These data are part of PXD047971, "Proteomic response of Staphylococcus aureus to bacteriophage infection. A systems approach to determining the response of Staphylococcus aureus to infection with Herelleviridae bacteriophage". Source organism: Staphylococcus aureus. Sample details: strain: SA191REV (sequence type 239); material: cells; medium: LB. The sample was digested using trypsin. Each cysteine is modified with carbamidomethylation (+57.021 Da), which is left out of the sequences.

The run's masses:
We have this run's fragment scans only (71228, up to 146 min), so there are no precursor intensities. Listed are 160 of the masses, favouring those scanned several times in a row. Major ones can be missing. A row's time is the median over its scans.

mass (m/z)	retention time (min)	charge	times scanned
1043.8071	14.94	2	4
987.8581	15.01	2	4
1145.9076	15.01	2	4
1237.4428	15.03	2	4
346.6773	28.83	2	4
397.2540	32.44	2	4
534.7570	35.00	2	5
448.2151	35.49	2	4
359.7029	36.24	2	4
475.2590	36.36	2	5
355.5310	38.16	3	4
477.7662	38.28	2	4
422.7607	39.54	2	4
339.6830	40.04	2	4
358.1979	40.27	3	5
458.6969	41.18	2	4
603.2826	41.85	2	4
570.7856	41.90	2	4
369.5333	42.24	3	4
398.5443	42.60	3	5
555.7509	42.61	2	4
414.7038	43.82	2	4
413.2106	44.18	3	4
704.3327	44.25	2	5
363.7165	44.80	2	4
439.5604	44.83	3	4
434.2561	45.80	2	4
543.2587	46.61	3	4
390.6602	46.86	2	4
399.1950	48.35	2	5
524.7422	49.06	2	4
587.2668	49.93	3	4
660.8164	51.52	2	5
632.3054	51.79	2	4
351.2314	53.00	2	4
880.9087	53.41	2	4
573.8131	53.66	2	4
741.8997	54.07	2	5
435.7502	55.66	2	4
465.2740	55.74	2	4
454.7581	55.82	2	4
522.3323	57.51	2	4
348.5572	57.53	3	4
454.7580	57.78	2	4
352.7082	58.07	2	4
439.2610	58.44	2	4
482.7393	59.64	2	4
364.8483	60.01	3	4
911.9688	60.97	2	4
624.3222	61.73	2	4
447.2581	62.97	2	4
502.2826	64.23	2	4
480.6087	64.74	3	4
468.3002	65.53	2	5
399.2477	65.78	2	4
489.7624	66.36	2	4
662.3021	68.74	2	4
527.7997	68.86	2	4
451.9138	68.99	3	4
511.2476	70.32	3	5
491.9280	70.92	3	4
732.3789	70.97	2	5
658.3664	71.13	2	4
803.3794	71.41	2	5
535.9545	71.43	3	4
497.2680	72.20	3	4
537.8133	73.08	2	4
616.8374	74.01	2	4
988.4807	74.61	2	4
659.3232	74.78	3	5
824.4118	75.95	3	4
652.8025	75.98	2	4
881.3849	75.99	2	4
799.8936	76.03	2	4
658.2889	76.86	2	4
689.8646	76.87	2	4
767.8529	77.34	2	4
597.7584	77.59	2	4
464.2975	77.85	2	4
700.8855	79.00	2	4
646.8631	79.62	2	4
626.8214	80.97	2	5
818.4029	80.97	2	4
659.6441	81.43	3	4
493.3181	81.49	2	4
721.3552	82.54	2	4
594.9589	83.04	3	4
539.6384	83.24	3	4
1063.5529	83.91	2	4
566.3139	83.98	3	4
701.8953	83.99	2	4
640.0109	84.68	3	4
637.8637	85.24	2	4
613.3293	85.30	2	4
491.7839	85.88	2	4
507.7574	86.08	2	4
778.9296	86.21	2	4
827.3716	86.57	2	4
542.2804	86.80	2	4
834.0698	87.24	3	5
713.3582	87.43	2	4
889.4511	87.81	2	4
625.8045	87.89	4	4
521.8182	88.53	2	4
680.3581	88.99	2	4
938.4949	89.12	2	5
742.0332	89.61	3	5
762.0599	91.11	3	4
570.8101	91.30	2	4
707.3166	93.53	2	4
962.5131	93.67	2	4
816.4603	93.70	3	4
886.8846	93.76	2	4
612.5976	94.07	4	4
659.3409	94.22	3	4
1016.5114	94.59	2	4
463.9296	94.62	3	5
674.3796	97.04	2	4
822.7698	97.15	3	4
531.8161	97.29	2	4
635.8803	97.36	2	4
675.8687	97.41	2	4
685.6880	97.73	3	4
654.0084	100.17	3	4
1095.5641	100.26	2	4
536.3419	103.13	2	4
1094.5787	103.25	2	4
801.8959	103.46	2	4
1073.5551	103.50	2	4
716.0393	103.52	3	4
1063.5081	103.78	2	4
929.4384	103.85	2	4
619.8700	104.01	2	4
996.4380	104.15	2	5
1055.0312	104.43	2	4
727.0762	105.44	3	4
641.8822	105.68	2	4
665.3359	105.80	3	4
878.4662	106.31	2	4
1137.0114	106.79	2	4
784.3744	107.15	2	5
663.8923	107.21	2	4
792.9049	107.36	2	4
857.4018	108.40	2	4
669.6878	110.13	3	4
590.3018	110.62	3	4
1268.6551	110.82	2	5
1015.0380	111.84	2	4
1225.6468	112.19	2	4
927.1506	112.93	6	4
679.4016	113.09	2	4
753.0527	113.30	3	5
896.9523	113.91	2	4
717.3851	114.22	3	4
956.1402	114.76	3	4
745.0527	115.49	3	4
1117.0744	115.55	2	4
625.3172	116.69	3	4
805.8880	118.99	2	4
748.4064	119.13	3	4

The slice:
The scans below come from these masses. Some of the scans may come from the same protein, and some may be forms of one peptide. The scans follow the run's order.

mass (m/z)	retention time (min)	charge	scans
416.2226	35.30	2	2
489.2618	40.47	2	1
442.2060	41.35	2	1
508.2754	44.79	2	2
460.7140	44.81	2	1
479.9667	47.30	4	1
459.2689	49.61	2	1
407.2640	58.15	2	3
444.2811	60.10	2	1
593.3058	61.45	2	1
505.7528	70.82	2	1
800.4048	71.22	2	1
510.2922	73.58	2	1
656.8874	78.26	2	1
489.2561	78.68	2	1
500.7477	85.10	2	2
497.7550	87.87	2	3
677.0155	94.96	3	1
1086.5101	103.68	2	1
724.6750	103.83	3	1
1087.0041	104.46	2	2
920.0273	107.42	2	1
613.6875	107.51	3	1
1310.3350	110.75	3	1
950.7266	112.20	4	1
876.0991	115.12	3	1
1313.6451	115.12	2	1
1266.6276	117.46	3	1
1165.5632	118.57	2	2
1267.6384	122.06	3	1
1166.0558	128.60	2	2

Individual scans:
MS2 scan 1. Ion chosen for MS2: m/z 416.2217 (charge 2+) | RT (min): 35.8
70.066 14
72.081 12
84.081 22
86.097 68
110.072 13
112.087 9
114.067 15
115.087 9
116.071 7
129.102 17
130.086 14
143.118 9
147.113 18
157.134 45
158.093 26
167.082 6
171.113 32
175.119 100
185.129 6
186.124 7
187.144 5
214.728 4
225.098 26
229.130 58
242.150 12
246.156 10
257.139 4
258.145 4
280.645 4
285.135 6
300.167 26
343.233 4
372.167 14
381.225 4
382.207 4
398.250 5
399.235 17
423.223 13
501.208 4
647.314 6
Fragment matches: 86.097 [imm. L/I]; 157.134 [a(2)]; 84.081 [imm. K-17]; 147.113 [y(1)]; 129.102 [y(1)-18]; 372.167 [internal SHF]; 130.086 [y(1)-17]; 423.223 [y(3)]; 110.072 [imm. H]; 647.314 [y(5)]; 185.129 [b(2)]; 501.208 [internal SHFE]; 280.645 [y(4)^2]; 258.145 [y(2)-18]
Putative peptide: ALSHFEK (confidence 0.55)
Source protein: Kinase (orfA, Q9ZNG7), if the peptide is right

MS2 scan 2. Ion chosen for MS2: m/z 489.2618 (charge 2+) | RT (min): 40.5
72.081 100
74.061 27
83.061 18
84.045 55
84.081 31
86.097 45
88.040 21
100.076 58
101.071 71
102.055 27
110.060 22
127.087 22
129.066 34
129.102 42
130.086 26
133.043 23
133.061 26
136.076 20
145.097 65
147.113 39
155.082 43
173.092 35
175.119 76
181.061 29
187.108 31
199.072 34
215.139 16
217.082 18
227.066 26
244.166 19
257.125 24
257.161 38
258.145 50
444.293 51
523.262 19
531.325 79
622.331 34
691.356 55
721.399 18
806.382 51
Fragment matches: 72.081 [imm. V]; 175.119 [y(1)]; 101.071 [a(2)]; 84.045 [imm. Q-17]; 129.066 [b(2)]; 622.331 [y(5)]; 257.125 [b(3)]; 136.076 [imm. Y]; 523.262 [y(4)]; 721.399 [y(6)]
Putative peptide: AGQVVQYGR (confidence 0.99)
Source protein: DNA-directed RNA polymerase subunit beta (rpoB, P60278)

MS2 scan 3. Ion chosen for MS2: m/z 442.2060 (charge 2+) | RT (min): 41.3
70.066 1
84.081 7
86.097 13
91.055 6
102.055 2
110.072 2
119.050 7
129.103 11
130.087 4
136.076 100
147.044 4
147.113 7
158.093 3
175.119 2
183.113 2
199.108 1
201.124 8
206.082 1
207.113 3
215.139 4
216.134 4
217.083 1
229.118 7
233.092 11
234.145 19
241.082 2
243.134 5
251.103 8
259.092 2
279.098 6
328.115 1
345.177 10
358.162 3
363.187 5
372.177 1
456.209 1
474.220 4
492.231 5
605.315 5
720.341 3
Fragment matches: 136.076 [imm. Y]; 234.145 [y(2)]; 86.097 [imm. L/I]; 129.103 [y(1)-18]; 345.177 [y(3)-18]; 251.103 [a(2)]; 201.124 [internal DL-28]; 147.113 [y(1)]; 229.118 [internal DL]; 84.081 [imm. K-17]; 279.098 [b(2)]; 605.315 [y(5)]; 243.134 [internal LE]; 363.187 [y(3)]; 492.231 [y(4)]; 216.134 [y(2)-18]; 474.220 [y(4)-18]; 130.087 [y(1)-17]; 215.139 [internal LE-28]; 358.162 [internal DLE]; 720.341 [y(6)]; 259.092 [internal EE]; 241.082 [internal EE-18]; 102.055 [imm. E]; 217.083 [internal ES]; 372.177 [internal LEE]
Putative peptide: YDLEESK (confidence 0.99)
Source protein: DNA-directed RNA polymerase subunit beta (rpoB, P60278)

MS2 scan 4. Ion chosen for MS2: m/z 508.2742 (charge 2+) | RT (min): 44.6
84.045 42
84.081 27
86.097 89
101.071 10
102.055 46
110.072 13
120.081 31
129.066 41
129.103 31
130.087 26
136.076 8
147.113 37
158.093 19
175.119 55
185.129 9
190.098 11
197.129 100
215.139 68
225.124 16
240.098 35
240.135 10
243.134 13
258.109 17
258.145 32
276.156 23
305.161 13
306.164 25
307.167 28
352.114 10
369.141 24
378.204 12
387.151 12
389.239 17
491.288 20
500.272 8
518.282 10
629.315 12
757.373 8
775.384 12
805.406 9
Fragment matches: 86.097 [imm. L/I]; 102.055 [imm. E]; 84.045 [imm. E-18]; 147.113 [y(1)]; 258.145 [y(2)-17]; 129.103 [y(1)-18]; 84.081 [imm. K-17]; 130.087 [y(1)-17]; 101.071 [imm. Q]; 805.406 [y(8)]
Putative peptide: LPSEISGGQK (confidence 0.60)
Source protein: Putative hemin import ATP-binding protein HrtA (G0X55_06990, A0A6G4QMP6), if the peptide is right

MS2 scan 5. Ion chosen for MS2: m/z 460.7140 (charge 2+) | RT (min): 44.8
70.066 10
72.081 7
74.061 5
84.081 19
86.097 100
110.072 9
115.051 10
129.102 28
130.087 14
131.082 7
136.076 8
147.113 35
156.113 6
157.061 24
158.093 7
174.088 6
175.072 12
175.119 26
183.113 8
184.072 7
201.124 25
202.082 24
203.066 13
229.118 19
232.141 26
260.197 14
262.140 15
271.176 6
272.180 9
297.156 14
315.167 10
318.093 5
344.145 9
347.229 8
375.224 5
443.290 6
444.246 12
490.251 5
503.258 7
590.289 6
Fragment matches: 86.097 [imm. L/I]; 147.113 [y(1)]; 129.102 [y(1)-18]; 84.081 [imm. K-17]; 130.087 [y(1)-17]; 203.066 [b(2)]; 175.072 [a(2)]; 344.145 [internal DDI]; 72.081 [imm. V]; 490.251 [y(4)]; 318.093 [b(3)]
Putative peptide: SDDIEDVK (confidence 0.95)
Source protein: Phage minor structural protein, N-terminal domain protein (BN1321_450012, A0A0U1MV93)

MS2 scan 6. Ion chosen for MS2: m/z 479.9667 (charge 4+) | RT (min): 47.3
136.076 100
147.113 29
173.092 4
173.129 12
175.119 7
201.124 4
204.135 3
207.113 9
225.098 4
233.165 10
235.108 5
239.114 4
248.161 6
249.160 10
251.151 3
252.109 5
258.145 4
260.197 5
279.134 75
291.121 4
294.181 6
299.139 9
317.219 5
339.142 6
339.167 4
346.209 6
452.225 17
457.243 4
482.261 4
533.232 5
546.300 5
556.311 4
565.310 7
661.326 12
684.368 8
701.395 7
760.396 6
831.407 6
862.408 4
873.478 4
Fragment matches: 136.076 [imm. Y]; 147.113 [y(1)]; 249.160 [a(2)]; 248.161 [y(2)]; 862.408 [y(7)]; 482.261 [y(4)]
Putative peptide: IYYAEDYHNHEYATK (confidence 0.90)
Source protein: ComE operon protein 2 (tadA_2, A0A380EKP3)

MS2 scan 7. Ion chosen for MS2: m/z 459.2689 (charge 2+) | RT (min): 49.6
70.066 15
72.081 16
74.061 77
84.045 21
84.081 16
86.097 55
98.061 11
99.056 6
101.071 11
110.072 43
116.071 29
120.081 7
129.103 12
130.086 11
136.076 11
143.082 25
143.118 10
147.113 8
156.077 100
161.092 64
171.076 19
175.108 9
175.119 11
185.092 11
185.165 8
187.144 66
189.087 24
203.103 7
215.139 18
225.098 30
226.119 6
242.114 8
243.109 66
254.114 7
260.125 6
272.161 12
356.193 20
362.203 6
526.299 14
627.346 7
Fragment matches: 74.061 [a(1)]; 187.144 [a(2)]; 86.097 [imm. L/I]; 84.045 [imm. E-18]; 215.139 [b(2)]; 72.081 [imm. V]; 84.081 [imm. K-17]; 129.103 [y(1)-18]; 130.086 [y(1)-17]; 147.113 [y(1)]; 362.203 [y(3)]
Putative peptide: TLVLENTK (confidence 0.90)
Source protein: Cys-tRNA(Pro)/Cys-tRNA(Cys) deacylase (SAV0697, A0A0H3JTY6)

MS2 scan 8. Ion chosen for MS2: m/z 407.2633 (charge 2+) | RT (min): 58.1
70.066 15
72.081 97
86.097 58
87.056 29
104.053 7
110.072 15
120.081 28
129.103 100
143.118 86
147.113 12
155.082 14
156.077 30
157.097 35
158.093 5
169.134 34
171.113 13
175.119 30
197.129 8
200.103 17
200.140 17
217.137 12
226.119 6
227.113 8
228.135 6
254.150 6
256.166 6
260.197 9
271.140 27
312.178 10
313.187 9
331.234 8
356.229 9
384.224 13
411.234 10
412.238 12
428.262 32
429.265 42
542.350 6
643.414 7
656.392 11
Fragment matches: none
Putative peptide: none found

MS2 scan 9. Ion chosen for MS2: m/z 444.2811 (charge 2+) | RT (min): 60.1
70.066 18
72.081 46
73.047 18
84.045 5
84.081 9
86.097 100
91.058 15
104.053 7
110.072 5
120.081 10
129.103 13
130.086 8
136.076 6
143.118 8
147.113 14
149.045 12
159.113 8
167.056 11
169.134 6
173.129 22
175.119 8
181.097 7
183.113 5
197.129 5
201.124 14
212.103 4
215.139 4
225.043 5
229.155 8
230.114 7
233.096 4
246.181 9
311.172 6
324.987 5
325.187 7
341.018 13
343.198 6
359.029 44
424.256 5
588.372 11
Fragment matches: 86.097 [imm. L/I]; 72.081 [imm. V]; 173.129 [a(2)]; 147.113 [y(1)]; 201.124 [b(2)]; 129.103 [y(1)-18]; 588.372 [y(6)]; 84.081 [imm. K-17]; 246.181 [y(2)]; 130.086 [y(1)-17]; 229.155 [y(2)-17]; 230.114 [internal GAT]; 343.198 [internal GATI]; 183.113 [b(2)-18]; 197.129 [internal TI-18]; 215.139 [internal TI]; 212.103 [internal GAT-18]
Putative peptide: LSVGATIVK (confidence 0.99)
Source protein: ComE operon protein 2 (tadA_2, A0A380EKP3)

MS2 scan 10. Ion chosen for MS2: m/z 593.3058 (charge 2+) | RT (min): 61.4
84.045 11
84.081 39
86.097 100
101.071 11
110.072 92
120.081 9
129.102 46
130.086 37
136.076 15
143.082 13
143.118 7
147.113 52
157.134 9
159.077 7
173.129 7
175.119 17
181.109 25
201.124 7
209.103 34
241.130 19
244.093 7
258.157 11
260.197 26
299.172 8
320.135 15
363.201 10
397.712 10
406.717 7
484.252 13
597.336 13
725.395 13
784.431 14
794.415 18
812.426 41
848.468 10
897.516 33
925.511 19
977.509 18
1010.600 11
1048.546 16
Fragment matches: 86.097 [imm. L/I]; 110.072 [imm. H]; 209.103 [b(2)]; 181.109 [a(2)]; 977.509 [y(9)]; 175.119 [y(1)]; 1048.546 [y(10)]; 320.135 [b(3)-18]; 84.045 [imm. E-18]; 848.468 [y(8)]
Putative peptide: HAEMSLASLAR (confidence 0.90)
Source protein: Kinase (orfA, Q9ZNG7)
Apparently also in the isolation window: TRPELQSILK, charge 2, m/z 592.85; its peaks: 147.113 [y(1)]; 258.157 [b(2)]; 260.197 [y(2)]; 484.252 [b(4)]; 597.336 [b(5)]; 725.395 [b(6)]; 812.426 [b(7)]; 925.511 [b(8)]

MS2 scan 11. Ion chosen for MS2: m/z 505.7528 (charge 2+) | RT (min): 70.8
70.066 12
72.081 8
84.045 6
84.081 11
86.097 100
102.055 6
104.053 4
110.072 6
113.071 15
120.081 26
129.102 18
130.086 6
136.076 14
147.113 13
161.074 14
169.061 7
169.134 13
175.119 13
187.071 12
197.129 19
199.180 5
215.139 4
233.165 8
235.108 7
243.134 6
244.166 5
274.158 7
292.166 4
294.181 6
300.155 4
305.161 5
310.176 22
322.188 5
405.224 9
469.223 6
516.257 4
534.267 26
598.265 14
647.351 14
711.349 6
Fragment matches: 86.097 [imm. L/I]; 120.081 [imm. F]; 534.267 [y(4)-64]; 598.265 [y(4)]; 647.351 [y(5)-64]; 175.119 [y(1)]; 187.071 [b(2)]; 405.224 [y(3)-64]; 169.061 [b(2)-18]; 711.349 [y(5)]; 84.045 [imm. E-18]; 243.134 [internal IE]; 469.223 [y(3)]; 102.055 [a(1)]; 322.188 [y(2)]; 305.161 [y(2)-17]; 215.139 [internal IE-28]; 104.053 [imm. M]; 300.155 [b(3)]
Putative peptide: EGLIEM[Oxidation]FR (confidence 0.99)
Source protein: DNA-directed RNA polymerase subunit beta (rpoB, P60278)

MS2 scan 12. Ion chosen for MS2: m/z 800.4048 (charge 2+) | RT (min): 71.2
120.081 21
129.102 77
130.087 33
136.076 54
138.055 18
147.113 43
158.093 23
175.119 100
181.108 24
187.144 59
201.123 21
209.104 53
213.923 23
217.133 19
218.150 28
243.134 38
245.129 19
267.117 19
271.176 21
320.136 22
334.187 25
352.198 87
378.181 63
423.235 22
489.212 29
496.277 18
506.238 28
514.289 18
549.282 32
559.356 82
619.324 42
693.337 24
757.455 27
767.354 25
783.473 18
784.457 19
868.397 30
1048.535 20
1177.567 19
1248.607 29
Fragment matches: 352.198 [b(3)]; 129.102 [y(1)-18]; 378.181 [y(3)]; 187.144 [a(2)]; 209.104 [internal HA]; 147.113 [y(1)]; 619.324 [y(5)]; 130.087 [y(1)-17]; 868.397 [b(8)]; 1248.607 [y(11)]; 489.212 [y(4)-17]; 218.150 [y(2)]; 506.238 [y(4)]; 334.187 [b(3)-18]; 181.108 [internal HA-28]; 693.337 [y(12)^2]; 423.235 [b(4)]; 201.123 [y(2)-17]; 1048.535 [y(9)]; 1177.567 [y(10)]
Putative peptide: TIHAEMNALLQCAK (confidence 0.99)
Source protein: ComE operon protein 2 (tadA_2, A0A380EKP3)

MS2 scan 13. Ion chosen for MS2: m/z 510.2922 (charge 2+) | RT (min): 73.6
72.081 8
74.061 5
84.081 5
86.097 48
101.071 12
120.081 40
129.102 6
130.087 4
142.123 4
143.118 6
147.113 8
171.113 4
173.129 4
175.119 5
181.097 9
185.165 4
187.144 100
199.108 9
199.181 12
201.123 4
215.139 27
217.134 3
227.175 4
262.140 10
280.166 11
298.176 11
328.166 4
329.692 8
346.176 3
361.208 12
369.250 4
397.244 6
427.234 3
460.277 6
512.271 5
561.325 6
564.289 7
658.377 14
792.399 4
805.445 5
Fragment matches: 187.144 [a(2)]; 86.097 [imm. L/I]; 120.081 [imm. F]; 215.139 [b(2)]; 658.377 [y(6)]; 361.208 [y(3)]; 280.166 [internal PTV-18]; 298.176 [internal PTV]; 262.140 [y(2)]; 181.097 [internal PT-18]; 199.108 [internal PT]; 72.081 [imm. V]; 329.692 [y(6)^2]; 147.113 [y(1)]; 129.102 [y(1)-18]; 460.277 [y(4)]; 561.325 [y(5)]; 397.244 [internal PTVV]; 84.081 [imm. K-17]; 74.061 [a(1)]; 805.445 [y(7)]; 512.271 [internal PTVVD]; 201.123 [internal TV]; 130.087 [y(1)-17]; 171.113 [internal PT-28]; 328.166 [internal FPT-18]; 173.129 [internal TV-28]; 346.176 [internal FPT]
Putative peptide: TLFPTVVDK (confidence 0.99)
Source protein: Cys-tRNA(Pro)/Cys-tRNA(Cys) deacylase (SAV0697, A0A0H3JTY6)

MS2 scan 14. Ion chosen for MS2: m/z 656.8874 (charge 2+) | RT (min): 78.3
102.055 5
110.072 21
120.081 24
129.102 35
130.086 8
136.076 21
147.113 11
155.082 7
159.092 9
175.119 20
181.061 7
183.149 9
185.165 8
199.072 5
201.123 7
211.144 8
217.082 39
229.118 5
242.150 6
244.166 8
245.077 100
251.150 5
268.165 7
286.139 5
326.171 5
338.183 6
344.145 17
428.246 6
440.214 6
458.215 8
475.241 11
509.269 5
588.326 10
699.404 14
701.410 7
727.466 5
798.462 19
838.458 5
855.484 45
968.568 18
Fragment matches: 129.102 [y(1)-18]; 699.404 [y(6)]; 147.113 [y(1)]; 130.086 [y(1)-17]
Putative peptide: KLQLMPLDNLK (confidence 0.60)
Source protein: Cys-tRNA(Pro)/Cys-tRNA(Cys) deacylase (SAV0697, A0A0H3JTY6), if the peptide is right
Apparently also in the isolation window: DEVIGPLLHYR, charge 2, m/z 656.36; its peaks: 175.119 [y(1)]; 245.077 [b(2)]; 338.183 [y(2)]; 344.145 [b(3)]; 475.241 [y(3)]; 588.326 [y(4)]; 701.410 [y(5)]; 798.462 [y(6)]; 855.484 [y(7)]; 968.568 [y(8)]

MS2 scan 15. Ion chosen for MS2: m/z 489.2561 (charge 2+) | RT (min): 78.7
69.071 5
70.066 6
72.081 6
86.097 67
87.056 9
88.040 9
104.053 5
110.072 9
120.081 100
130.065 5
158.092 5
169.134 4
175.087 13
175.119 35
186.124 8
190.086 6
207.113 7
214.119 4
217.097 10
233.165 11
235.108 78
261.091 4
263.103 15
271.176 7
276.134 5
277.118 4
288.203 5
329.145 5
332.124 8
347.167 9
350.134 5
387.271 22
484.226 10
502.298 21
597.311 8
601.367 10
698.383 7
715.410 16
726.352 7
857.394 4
Fragment matches: 120.081 [imm. F]; 235.108 [a(2)]; 86.097 [imm. L/I]; 175.119 [y(1)]; 387.271 [y(3)]; 502.298 [y(4)]; 715.410 [y(6)]; 263.103 [b(2)]; 601.367 [y(5)]; 87.056 [imm. N]; 88.040 [a(1)]; 186.124 [internal NV-28]; 698.383 [y(6)-17]; 271.176 [y(2)-17]; 72.081 [imm. V]; 288.203 [y(2)]; 158.092 [y(1)-17]; 329.145 [internal NVD]; 214.119 [internal NV]
Putative peptide: DFNVDVLR (confidence 0.99)
Source protein: Kinase (orfA, Q9ZNG7)

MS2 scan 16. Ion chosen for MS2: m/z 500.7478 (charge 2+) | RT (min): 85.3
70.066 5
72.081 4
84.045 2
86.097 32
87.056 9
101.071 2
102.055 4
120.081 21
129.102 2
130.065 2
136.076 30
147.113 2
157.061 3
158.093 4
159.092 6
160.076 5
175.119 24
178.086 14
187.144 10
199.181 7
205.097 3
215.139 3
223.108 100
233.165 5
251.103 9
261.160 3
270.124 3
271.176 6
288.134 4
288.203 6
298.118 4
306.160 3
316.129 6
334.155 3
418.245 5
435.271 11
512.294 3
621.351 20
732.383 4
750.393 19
Fragment matches: 223.108 [a(2)]; 86.097 [imm. L/I]; 136.076 [imm. Y]; 175.119 [y(1)]; 120.081 [imm. F]; 621.351 [y(4)]; 750.393 [y(5)]; 435.271 [y(3)]; 251.103 [b(2)]; 271.176 [y(2)-17]; 159.092 [imm. W]; 288.203 [y(2)]; 316.129 [internal EW]; 233.165 [internal FL-28]; 418.245 [y(3)-17]; 158.093 [y(1)-17]; 298.118 [internal EW-18]; 732.383 [y(5)-18]; 102.055 [imm. E]; 288.134 [internal EW-28]; 306.160 [internal WF-28]; 261.160 [internal FL]; 334.155 [internal WF]; 84.045 [imm. E-18]
Putative peptide: SYEWFLR (confidence 0.99)
Source protein: DNA-directed RNA polymerase subunit beta (rpoB, P60278)

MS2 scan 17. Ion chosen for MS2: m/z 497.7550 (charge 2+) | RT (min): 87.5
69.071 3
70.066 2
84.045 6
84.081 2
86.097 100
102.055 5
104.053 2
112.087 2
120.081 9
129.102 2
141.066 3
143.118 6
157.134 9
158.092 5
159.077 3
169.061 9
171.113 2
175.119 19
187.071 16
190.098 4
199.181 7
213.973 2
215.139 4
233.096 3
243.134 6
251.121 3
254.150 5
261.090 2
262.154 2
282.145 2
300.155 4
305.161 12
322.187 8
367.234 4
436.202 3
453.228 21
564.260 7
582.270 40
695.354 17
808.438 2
Relative to scan 11, the neutral mass is about 16.00 Da lighter. Recurring here: scan 11's b(2), b(3), y(1) and y(2). Moved by the same mass: scan 11's y(3) to 453.228, y(4) to 582.270, y(5) to 695.354.
Fragment matches: 86.097 [imm. L/I]; 582.270 [y(4)]; 453.228 [y(3)]; 175.119 [y(1)]; 695.354 [y(5)]; 187.071 [b(2)]; 305.161 [y(2)-17]; 120.081 [imm. F]; 169.061 [b(2)-18]; 322.187 [y(2)]; 564.260 [y(4)-18]; 143.118 [internal GL-28]; 84.045 [imm. E-18]; 243.134 [internal IE]; 102.055 [a(1)]; 158.092 [y(1)-17]; 300.155 [b(3)]; 215.139 [internal IE-28]; 436.202 [y(3)-17]; 159.077 [a(2)]; 233.096 [internal EM-28]; 261.090 [internal EM]; 282.145 [b(3)-18]; 171.113 [internal GL]; 808.438 [y(6)]; 104.053 [imm. M]; 112.087 [imm. R-17]
Putative peptide: EGLIEMFR (confidence 0.99)
Source protein: DNA-directed RNA polymerase subunit beta (rpoB, P60278)

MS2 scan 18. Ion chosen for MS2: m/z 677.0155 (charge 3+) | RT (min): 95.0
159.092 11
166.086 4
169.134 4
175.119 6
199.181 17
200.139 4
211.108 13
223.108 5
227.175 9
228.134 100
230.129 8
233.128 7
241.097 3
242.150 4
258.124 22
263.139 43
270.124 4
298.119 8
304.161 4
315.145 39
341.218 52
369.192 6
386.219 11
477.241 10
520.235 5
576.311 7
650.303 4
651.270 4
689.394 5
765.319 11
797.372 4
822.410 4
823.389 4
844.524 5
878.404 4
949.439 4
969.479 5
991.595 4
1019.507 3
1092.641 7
Fragment matches: 304.161 [y(5)^2]; 797.372 [b(6)]; 823.389 [y(7)]; 650.303 [b(5)]; 1019.507 [y(9)]
Putative peptide: HEHFVFVIPVSETLDMK via the M+1 peak (confidence 0.45)
Source protein: Cys-tRNA(Pro)/Cys-tRNA(Cys) deacylase (SAV0697, A0A0H3JTY6), if the peptide is right

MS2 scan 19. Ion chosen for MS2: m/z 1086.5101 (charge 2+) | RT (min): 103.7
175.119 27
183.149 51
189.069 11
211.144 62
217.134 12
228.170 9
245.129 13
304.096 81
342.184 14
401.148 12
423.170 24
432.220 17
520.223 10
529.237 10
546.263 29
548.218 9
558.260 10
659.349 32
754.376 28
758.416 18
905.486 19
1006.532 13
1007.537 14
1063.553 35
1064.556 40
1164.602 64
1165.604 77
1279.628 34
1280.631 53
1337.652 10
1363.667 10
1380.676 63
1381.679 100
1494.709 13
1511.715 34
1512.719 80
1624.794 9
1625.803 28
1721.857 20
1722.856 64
Fragment matches: 1381.679 [y(13) isotope]; 304.096 [b(3)]; 1165.604 [y(11) isotope]; 1164.602 [y(11)]; 1380.676 [y(13)]; 211.144 [internal PL]; 183.149 [internal PL-28]; 1064.556 [y(10) isotope]; 1063.553 [y(10)]; 1511.715 [y(14)]; 1279.628 [y(12)]; 659.349 [y(6)]; 546.263 [y(5)]; 175.119 [y(1)]; 1721.857 [y(16)]; 905.486 [y(8)]; 758.416 [y(7)]; 432.220 [y(4)]; 1007.537 [y(9) isotope]; 342.184 [internal PLM]; 1006.532 [y(9)]; 245.129 [internal FP]; 217.134 [internal FP-28]; 189.069 [b(2)]; 558.260 [internal PLMTD]; 529.237 [y(5)-17]; 520.223 [a(5)]; 548.218 [b(5)]; 1624.794 [y(15)]
Putative peptide: MGDFPLMTDTGTFVINGAER (confidence 0.99)
Source protein: DNA-directed RNA polymerase subunit beta (rpoB, P60278)

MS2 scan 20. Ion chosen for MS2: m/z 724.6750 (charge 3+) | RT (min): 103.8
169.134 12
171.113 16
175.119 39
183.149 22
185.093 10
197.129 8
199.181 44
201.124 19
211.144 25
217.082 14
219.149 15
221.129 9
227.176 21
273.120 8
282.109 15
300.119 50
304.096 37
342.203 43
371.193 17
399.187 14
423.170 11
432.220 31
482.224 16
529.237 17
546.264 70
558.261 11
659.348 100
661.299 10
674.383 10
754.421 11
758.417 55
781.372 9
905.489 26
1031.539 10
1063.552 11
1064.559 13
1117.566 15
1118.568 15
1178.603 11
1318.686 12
Same neutral mass as scan 19, in a different charge state and at about the same time. The peaks in common include that scan's b(3), y(1), y(4), y(5), y(6), y(7), y(8) and y(10).
Fragment matches: 659.348 [y(6)]; 546.264 [y(5)]; 758.417 [y(7)]; 175.119 [y(1)]; 304.096 [b(3)]; 432.220 [y(4)]; 905.489 [y(8)]; 211.144 [internal PL]; 183.149 [internal PL-28]; 529.237 [y(5)-17]; 217.082 [internal TD]; 1064.559 [y(10) isotope]; 558.261 [internal PLMTD]; 1063.552 [y(10)]; 661.299 [b(6)]
Putative peptide: MGDFPLMTDTGTFVINGAER (confidence 0.90)
Source protein: DNA-directed RNA polymerase subunit beta (rpoB, P60278)

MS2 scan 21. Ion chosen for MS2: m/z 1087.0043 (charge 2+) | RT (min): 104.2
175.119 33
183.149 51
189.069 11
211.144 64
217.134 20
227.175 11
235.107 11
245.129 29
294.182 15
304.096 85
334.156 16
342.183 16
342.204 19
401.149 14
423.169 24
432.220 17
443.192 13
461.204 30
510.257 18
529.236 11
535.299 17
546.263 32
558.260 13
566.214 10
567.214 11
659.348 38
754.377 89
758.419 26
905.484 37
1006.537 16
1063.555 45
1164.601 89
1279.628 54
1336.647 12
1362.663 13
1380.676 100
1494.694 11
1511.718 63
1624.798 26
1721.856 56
Fragment matches: 1380.676 [y(13)]; 1164.601 [y(11)]; 304.096 [b(3)]; 211.144 [internal PL]; 1511.718 [y(14)]; 1721.856 [y(16)]; 1279.628 [y(12)]; 183.149 [internal PL-28]; 1063.555 [y(10)]; 659.348 [y(6)]; 905.484 [y(8)]; 175.119 [y(1)]; 546.263 [y(5)]; 461.204 [internal LMTD]; 245.129 [internal FP]; 1624.798 [y(15)]; 758.419 [y(7)]; 217.134 [internal FP-28]; 432.220 [y(4)]; 1006.537 [y(9)]; 342.183 [internal PLM]; 1362.663 [y(13)-18]; 558.260 [internal PLMTD]; 1494.694 [y(14)-17]; 529.236 [y(5)-17]; 189.069 [b(2)]
Putative peptide: MGDFPLMTDTGTFVINGAER via the M+1 peak (confidence 0.99)
Source protein: DNA-directed RNA polymerase subunit beta (rpoB, P60278)

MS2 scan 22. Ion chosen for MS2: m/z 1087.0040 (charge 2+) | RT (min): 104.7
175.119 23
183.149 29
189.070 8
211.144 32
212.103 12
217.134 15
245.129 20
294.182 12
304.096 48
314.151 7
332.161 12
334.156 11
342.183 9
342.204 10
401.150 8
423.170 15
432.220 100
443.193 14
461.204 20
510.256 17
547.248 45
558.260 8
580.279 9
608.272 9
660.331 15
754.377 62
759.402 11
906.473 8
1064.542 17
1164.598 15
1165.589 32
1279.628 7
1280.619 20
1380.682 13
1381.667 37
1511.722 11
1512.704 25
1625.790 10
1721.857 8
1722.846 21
Against scan 19, this peptide measures about 0.99 Da heavier. The peaks in common include that scan's b(2), b(3), y(1) and y(4). Shifted by that mass: that scan's y(5) to 547.248, y(6) to 660.331, y(7) to 759.402, y(8) to 906.473, y(10) to 1064.542.
Fragment matches: 432.220 [y(4)]; 304.096 [b(3)]; 547.248 [y(5)]; 1381.667 [y(13)]; 1165.589 [y(11)]; 211.144 [internal PL]; 183.149 [internal PL-28]; 1512.704 [y(14)]; 175.119 [y(1)]; 1722.846 [y(16)]; 245.129 [internal FP]; 1280.619 [y(12)]; 461.204 [internal LMTD]; 1064.542 [y(10)]; 660.331 [y(6)]; 217.134 [internal FP-28]; 759.402 [y(7)]; 1625.790 [y(15)]; 342.183 [internal PLM]; 558.260 [internal PLMTD]; 906.473 [y(8)]; 189.070 [b(2)]
Putative peptide: MGDFPLMTDTGTFVIN[Deamidated]GAER (confidence 0.99)
Source protein: DNA-directed RNA polymerase subunit beta (rpoB, P60278)

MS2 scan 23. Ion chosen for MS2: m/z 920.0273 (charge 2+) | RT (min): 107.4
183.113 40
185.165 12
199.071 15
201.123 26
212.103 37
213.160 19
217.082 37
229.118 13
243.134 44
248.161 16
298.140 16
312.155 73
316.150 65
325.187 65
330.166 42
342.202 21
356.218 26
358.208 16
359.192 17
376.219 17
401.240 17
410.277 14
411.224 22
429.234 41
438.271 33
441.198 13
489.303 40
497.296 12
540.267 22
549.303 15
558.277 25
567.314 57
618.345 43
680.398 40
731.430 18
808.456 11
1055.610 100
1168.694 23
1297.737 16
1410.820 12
Fragment matches: 1055.610 [y(9)]; 312.155 [b(3)-18]; 316.150 [internal SEV]; 325.187 [internal LPN]; 567.314 [internal PNLIE]; 243.134 [internal LE]; 618.345 [y(5)]; 330.166 [b(3)]; 429.234 [b(4)]; 680.398 [internal PNLIEI]; 489.303 [y(4)]; 183.113 [b(2)-18]; 217.082 [internal SE]; 212.103 [internal PN]; 438.271 [internal LPNL]; 201.123 [b(2)]; 356.218 [internal LEL]; 1168.694 [y(10)]; 411.224 [b(4)-18]; 342.202 [internal EVL]; 213.160 [internal VL]; 731.430 [y(6)]; 376.219 [y(3)]; 401.240 [a(4)]; 359.192 [y(3)-17]; 298.140 [internal SEV-18]; 358.208 [y(3)-18]; 248.161 [y(2)]; 1297.737 [y(11)]; 199.071 [internal SE-18]; 229.118 [internal EV]; 1410.820 [y(12)]; 185.165 [internal VL-28]
Putative peptide: ISEVLELPNLIEIQTK (confidence 0.99)
Source protein: DNA-directed RNA polymerase subunit beta (rpoB, P60278)

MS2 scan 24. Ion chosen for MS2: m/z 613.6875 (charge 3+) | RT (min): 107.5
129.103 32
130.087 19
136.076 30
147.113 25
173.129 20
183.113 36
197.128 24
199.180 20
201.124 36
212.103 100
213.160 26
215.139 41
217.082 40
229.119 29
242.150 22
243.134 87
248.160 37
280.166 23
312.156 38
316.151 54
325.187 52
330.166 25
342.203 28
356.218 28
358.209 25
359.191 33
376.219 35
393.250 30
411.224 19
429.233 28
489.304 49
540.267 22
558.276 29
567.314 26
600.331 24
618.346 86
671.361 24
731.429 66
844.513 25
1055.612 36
Same neutral mass as scan 23, in a different charge state and at about the same time. Shared peaks include scan 23's b(3), b(4), y(2), y(3), y(4), y(5), y(6) and y(9).
Fragment matches: 212.103 [internal PN]; 243.134 [internal LE]; 618.346 [y(5)]; 731.429 [y(6)]; 316.151 [internal SEV]; 325.187 [internal LPN]; 489.304 [y(4)]; 215.139 [internal LE-28]; 217.082 [internal SE]; 312.156 [b(3)-18]; 248.160 [y(2)]; 1055.612 [y(9)]; 183.113 [b(2)-18]; 201.124 [b(2)]; 376.219 [y(3)]; 359.191 [y(3)-17]; 129.103 [y(1)-18]; 229.119 [internal EV]; 356.218 [internal LEL]; 342.203 [internal EVL]; 429.233 [b(4)]; 567.314 [internal PNLIE]; 213.160 [internal VL]; 330.166 [b(3)]; 844.513 [y(7)]; 147.113 [y(1)]; 358.209 [y(3)-18]; 600.331 [y(5)-18]; 671.361 [b(6)]; 242.150 [internal IQ]; 173.129 [a(2)]; 130.087 [y(1)-17]; 411.224 [b(4)-18]
Putative peptide: ISEVLELPNLIEIQTK (confidence 0.98)
Source protein: DNA-directed RNA polymerase subunit beta (rpoB, P60278)

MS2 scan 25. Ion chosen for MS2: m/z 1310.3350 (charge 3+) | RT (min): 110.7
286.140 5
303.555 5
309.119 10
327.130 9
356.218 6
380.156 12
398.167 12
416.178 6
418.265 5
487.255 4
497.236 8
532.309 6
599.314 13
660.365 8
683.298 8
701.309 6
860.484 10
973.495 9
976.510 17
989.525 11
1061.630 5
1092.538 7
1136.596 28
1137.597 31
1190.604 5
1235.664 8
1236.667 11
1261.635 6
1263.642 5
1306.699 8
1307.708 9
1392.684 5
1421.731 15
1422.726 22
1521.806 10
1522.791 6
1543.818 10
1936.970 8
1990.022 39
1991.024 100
Fragment matches: none
Putative peptide: none found

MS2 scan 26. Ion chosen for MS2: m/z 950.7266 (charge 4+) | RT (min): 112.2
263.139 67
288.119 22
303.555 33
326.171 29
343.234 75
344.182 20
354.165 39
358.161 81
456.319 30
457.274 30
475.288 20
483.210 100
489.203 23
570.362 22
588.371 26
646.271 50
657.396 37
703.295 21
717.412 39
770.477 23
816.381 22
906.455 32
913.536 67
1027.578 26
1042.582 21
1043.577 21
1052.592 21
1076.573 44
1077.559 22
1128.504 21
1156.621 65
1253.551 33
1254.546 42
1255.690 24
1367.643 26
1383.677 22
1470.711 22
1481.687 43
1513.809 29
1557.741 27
Fragment matches: 358.161 [b(3)]; 913.536 [y(8)]; 717.412 [y(6)]; 457.274 [y(8)^2]; 326.171 [internal EPV]; 1513.809 [y(14)]; 588.371 [y(5)]; 489.203 [internal DEIM]; 570.362 [y(5)-18]; 816.381 [b(7)]; 1043.577 [y(9) isotope]; 1042.582 [y(9)]; 475.288 [y(4)]
Putative peptide: IDEIMDVLESNANSEVFELHGSVIDEPVEIQSIK via the M+1 peak (confidence 0.35); or IDEIMN[Deamidated]VLESNANSEVFELHGSVIDEPVEIQSIK via the M+1 peak (confidence 0.15); or IDEIMNVLESNANSEVFELHGSVIDEPVEIQSIK via the M+2 peak (confidence 0.05)
Source protein: DNA-directed RNA polymerase subunit beta (rpoB, P60278), if the peptide is right

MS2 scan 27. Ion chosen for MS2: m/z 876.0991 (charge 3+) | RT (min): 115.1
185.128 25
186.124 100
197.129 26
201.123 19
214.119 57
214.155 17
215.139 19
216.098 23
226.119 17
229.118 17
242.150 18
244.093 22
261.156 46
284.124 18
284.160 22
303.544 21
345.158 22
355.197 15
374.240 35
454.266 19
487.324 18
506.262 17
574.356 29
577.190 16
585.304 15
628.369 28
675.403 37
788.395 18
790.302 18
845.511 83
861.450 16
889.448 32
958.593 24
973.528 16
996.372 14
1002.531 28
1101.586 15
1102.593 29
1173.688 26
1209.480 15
Fragment matches: 186.124 [a(2)]; 845.511 [y(8)]; 214.119 [b(2)]; 261.156 [y(2)]; 675.403 [y(6)]; 374.240 [y(3)]; 574.356 [y(5)]; 1173.688 [y(11)]; 197.129 [internal LT-18]; 958.593 [y(9)]; 216.098 [internal SQ]; 244.093 [internal NE]; 345.158 [b(3)]; 215.139 [internal LT]; 201.123 [internal SL]; 487.324 [y(4)]; 790.302 [b(7)]; 242.150 [internal QL]; 214.155 [internal QL-28]; 1209.480 [b(10)]
Putative peptide: NVMSNEDYQQLMSQLGLTSLLNK (confidence 0.99)
Source protein: Putative hemin import ATP-binding protein HrtA (G0X55_06990, A0A6G4QMP6)

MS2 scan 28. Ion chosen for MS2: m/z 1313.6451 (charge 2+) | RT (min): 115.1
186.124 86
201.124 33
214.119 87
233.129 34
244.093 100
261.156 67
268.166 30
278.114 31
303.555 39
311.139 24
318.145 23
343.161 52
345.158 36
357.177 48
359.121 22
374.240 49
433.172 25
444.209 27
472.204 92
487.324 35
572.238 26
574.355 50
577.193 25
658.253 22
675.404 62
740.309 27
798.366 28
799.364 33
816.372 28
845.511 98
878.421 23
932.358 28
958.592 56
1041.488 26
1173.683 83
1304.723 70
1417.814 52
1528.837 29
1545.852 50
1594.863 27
Same neutral mass as scan 27, at another charge and at about the same time. Recurring here: scan 27's y(2), y(3), y(4), y(5), y(6), y(8), y(9) and y(11).
Fragment matches: 244.093 [internal NE]; 845.511 [y(8)]; 214.119 [b(2)]; 186.124 [a(2)]; 1173.683 [y(11)]; 1304.723 [y(12)]; 261.156 [y(2)]; 675.404 [y(6)]; 958.592 [y(9)]; 1417.814 [y(13)]; 574.355 [y(5)]; 1545.852 [y(14)]; 374.240 [y(3)]; 345.158 [b(3)]; 487.324 [y(4)]; 201.124 [internal SL]; 1528.837 [y(14)-17]; 658.253 [b(6)-17]; 359.121 [internal NED]
Putative peptide: NVMSNEDYQQLMSQLGLTSLLNK (confidence 0.99)
Source protein: Putative hemin import ATP-binding protein HrtA (G0X55_06990, A0A6G4QMP6)

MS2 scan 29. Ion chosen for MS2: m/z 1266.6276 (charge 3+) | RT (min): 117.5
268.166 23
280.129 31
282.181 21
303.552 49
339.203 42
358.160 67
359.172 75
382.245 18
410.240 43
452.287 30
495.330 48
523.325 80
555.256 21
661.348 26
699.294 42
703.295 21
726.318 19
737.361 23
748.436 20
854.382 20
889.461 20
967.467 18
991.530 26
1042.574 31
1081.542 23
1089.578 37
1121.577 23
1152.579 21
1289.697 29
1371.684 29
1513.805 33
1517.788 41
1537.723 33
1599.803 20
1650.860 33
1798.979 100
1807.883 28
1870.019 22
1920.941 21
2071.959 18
Fragment matches: 358.160 [b(3)]; 699.294 [b(6)-17]; 1650.860 [y(15)]; 1513.805 [y(14)]; 1042.574 [y(9)]
Putative peptide: IDEIMNVLESNANSEVFELHGSVIDEPVEIQSIK (confidence 0.60)
Source protein: a variant or close relative of DNA-directed RNA polymerase subunit beta (rpoB, P60278), if the peptide is right

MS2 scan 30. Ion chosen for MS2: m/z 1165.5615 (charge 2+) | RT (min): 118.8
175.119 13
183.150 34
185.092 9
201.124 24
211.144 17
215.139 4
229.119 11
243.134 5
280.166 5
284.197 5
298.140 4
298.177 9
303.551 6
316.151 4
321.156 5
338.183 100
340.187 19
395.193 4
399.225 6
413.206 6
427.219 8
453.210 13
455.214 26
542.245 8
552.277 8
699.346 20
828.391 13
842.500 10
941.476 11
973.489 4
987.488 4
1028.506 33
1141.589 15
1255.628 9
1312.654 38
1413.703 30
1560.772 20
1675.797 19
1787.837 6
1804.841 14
Fragment matches: 338.183 [y(2)]; 1312.654 [y(11)]; 183.150 [internal PI-28]; 1028.506 [y(8)]; 1413.703 [y(12)]; 455.214 [internal PIED]; 201.124 [a(2)]; 1560.772 [y(13)]; 699.346 [y(5)]; 1675.797 [y(14)]; 340.187 [internal PIE]; 211.144 [internal PI]; 1141.589 [y(9)]; 1804.841 [y(15)]; 175.119 [y(1)]; 453.210 [y(3)]; 828.391 [y(6)]; 941.476 [y(7)]; 229.119 [b(2)]; 298.177 [internal ISP]; 185.092 [internal SP]; 1255.628 [y(10)]; 427.219 [internal SPIE]; 552.277 [y(4)]; 413.206 [b(4)]; 280.166 [internal ISP-18]; 243.134 [internal IE]; 321.156 [y(2)-17]; 316.151 [b(3)]; 395.193 [b(4)-18]; 215.139 [internal IE-28]; 298.140 [b(3)-18]
Putative peptide: DISPIEDFTGNLSLEFVDYR (confidence 0.99)
Source protein: DNA-directed RNA polymerase subunit beta (rpoB, P60278)

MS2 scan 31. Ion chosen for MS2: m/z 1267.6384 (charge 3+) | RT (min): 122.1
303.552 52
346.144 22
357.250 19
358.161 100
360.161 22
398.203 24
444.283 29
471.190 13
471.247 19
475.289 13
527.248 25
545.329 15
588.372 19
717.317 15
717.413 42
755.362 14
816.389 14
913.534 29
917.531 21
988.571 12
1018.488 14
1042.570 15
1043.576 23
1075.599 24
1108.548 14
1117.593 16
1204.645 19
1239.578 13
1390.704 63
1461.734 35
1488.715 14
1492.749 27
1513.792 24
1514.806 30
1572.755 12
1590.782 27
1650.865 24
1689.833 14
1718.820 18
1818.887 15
Fragment matches: 358.161 [b(3)]; 717.413 [y(6)]; 1514.806 [y(14) isotope]; 913.534 [y(8)]; 1590.782 [y(29)-17^2]; 1650.865 [y(15)]; 1513.792 [y(14)]; 1043.576 [y(9) isotope]; 360.161 [internal IMN[Deamidated]]; 346.144 [internal MN[Deamidated]V]; 471.247 [b(4)]; 588.372 [y(5)]; 1042.570 [y(9)]; 717.317 [b(6)]; 816.389 [b(7)]; 475.289 [y(4)]
Putative peptide: IDEIMN[Deamidated]VLESNANSEVFELHGSVIDEPVEIQSIK via the M+2 peak (confidence 0.60); or IDEIMNVLESNANSEVFELHGSVIDEPVEIQSIK via the M+3 peak (confidence 0.20)
Either deamidation, or the instrument picked a heavier isotope.
Source protein: a variant or close relative of DNA-directed RNA polymerase subunit beta (rpoB, P60278)

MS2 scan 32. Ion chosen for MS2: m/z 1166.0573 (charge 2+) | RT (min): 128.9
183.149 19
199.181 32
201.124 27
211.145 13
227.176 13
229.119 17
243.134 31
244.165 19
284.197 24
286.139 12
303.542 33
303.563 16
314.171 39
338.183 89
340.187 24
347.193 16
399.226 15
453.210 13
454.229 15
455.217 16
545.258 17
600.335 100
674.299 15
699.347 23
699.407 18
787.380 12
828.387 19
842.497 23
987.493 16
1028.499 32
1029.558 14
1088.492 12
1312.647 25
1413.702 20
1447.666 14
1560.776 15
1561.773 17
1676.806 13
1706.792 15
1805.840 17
Fragment matches: none
Putative peptide: unassigned

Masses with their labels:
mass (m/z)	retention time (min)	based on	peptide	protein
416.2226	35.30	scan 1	ALSHFEK (uncertain)	orfA, if the peptide is right
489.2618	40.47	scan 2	AGQVVQYGR	rpoB
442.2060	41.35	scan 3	YDLEESK	rpoB
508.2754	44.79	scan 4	LPSEISGGQK (uncertain)	Putative hemin import ATP-binding protein HrtA (A0A6G4QMP6), if the peptide is right
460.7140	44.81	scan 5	SDDIEDVK	Phage minor structural protein, N-terminal domain protein (A0A0U1MV93)
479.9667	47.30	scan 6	IYYAEDYHNHEYATK	ComE operon protein 2 (A0A380EKP3)
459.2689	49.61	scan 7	TLVLENTK	Cys-tRNA(Pro)/Cys-tRNA(Cys) deacylase (A0A0H3JTY6)
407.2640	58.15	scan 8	unlabelled	-
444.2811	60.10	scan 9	LSVGATIVK	ComE operon protein 2 (A0A380EKP3)
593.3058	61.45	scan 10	HAEMSLASLAR	orfA
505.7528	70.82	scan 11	EGLIEM[Oxidation]FR	rpoB
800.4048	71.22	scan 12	TIHAEMNALLQCAK	ComE operon protein 2 (A0A380EKP3)
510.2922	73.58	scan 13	TLFPTVVDK	Cys-tRNA(Pro)/Cys-tRNA(Cys) deacylase (A0A0H3JTY6)
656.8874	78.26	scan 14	KLQLMPLDNLK (uncertain)	Cys-tRNA(Pro)/Cys-tRNA(Cys) deacylase (A0A0H3JTY6), if the peptide is right
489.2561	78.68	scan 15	DFNVDVLR	orfA
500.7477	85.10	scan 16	SYEWFLR	rpoB
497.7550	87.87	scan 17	EGLIEMFR	rpoB
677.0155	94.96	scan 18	HEHFVFVIPVSETLDMK via the M+1 peak (only a guess)	Cys-tRNA(Pro)/Cys-tRNA(Cys) deacylase (A0A0H3JTY6), if the peptide is right
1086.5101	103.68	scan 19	MGDFPLMTDTGTFVINGAER	rpoB
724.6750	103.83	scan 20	MGDFPLMTDTGTFVINGAER	rpoB
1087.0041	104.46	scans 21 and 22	MGDFPLMTDTGTFVINGAER via the M+1 peak	rpoB
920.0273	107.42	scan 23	ISEVLELPNLIEIQTK	rpoB
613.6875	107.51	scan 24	ISEVLELPNLIEIQTK	rpoB
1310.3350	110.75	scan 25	unlabelled	-
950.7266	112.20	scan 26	IDEIMDVLESNANSEVFELHGSVIDEPVEIQSIK via the M+1 peak (only a guess)	rpoB, if the peptide is right
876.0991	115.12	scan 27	NVMSNEDYQQLMSQLGLTSLLNK	Putative hemin import ATP-binding protein HrtA (A0A6G4QMP6)
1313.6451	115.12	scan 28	NVMSNEDYQQLMSQLGLTSLLNK	Putative hemin import ATP-binding protein HrtA (A0A6G4QMP6)
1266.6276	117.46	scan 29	IDEIMNVLESNANSEVFELHGSVIDEPVEIQSIK (uncertain)	a variant or close relative of rpoB, if the peptide is right
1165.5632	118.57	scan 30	DISPIEDFTGNLSLEFVDYR	rpoB
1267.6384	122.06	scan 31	IDEIMN[Deamidated]VLESNANSEVFELHGSVIDEPVEIQSIK via the M+2 peak (uncertain)	a variant or close relative of rpoB
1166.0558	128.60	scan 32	unlabelled	-

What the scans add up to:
- Scans 2, 3, 11, 16, 17, 19, 20, 21, 22, 23, 24, 30 and 31: 8 peptides of DNA-directed RNA polymerase subunit beta (rpoB, P60278) or of its close relatives. Scans 26 and 29 may belong here too.
- Scans 6, 9 and 12: 3 peptides of ComE operon protein 2 (tadA_2, A0A380EKP3). These scans cover residues 31-39, 73-86 and 118-132 of its 158 residues.
- Scans 7 and 13: 2 peptides of Cys-tRNA(Pro)/Cys-tRNA(Cys) deacylase (SAV0697, A0A0H3JTY6). These scans cover residues 51-58 and 112-120 of its 160 residues. Scans 14 and 18 may belong here too.
- Scans 10 and 15: 2 peptides of Kinase (orfA, Q9ZNG7). These scans cover residues 73-80 and 103-113 of its 127 residues. Scan 1 may belong here too.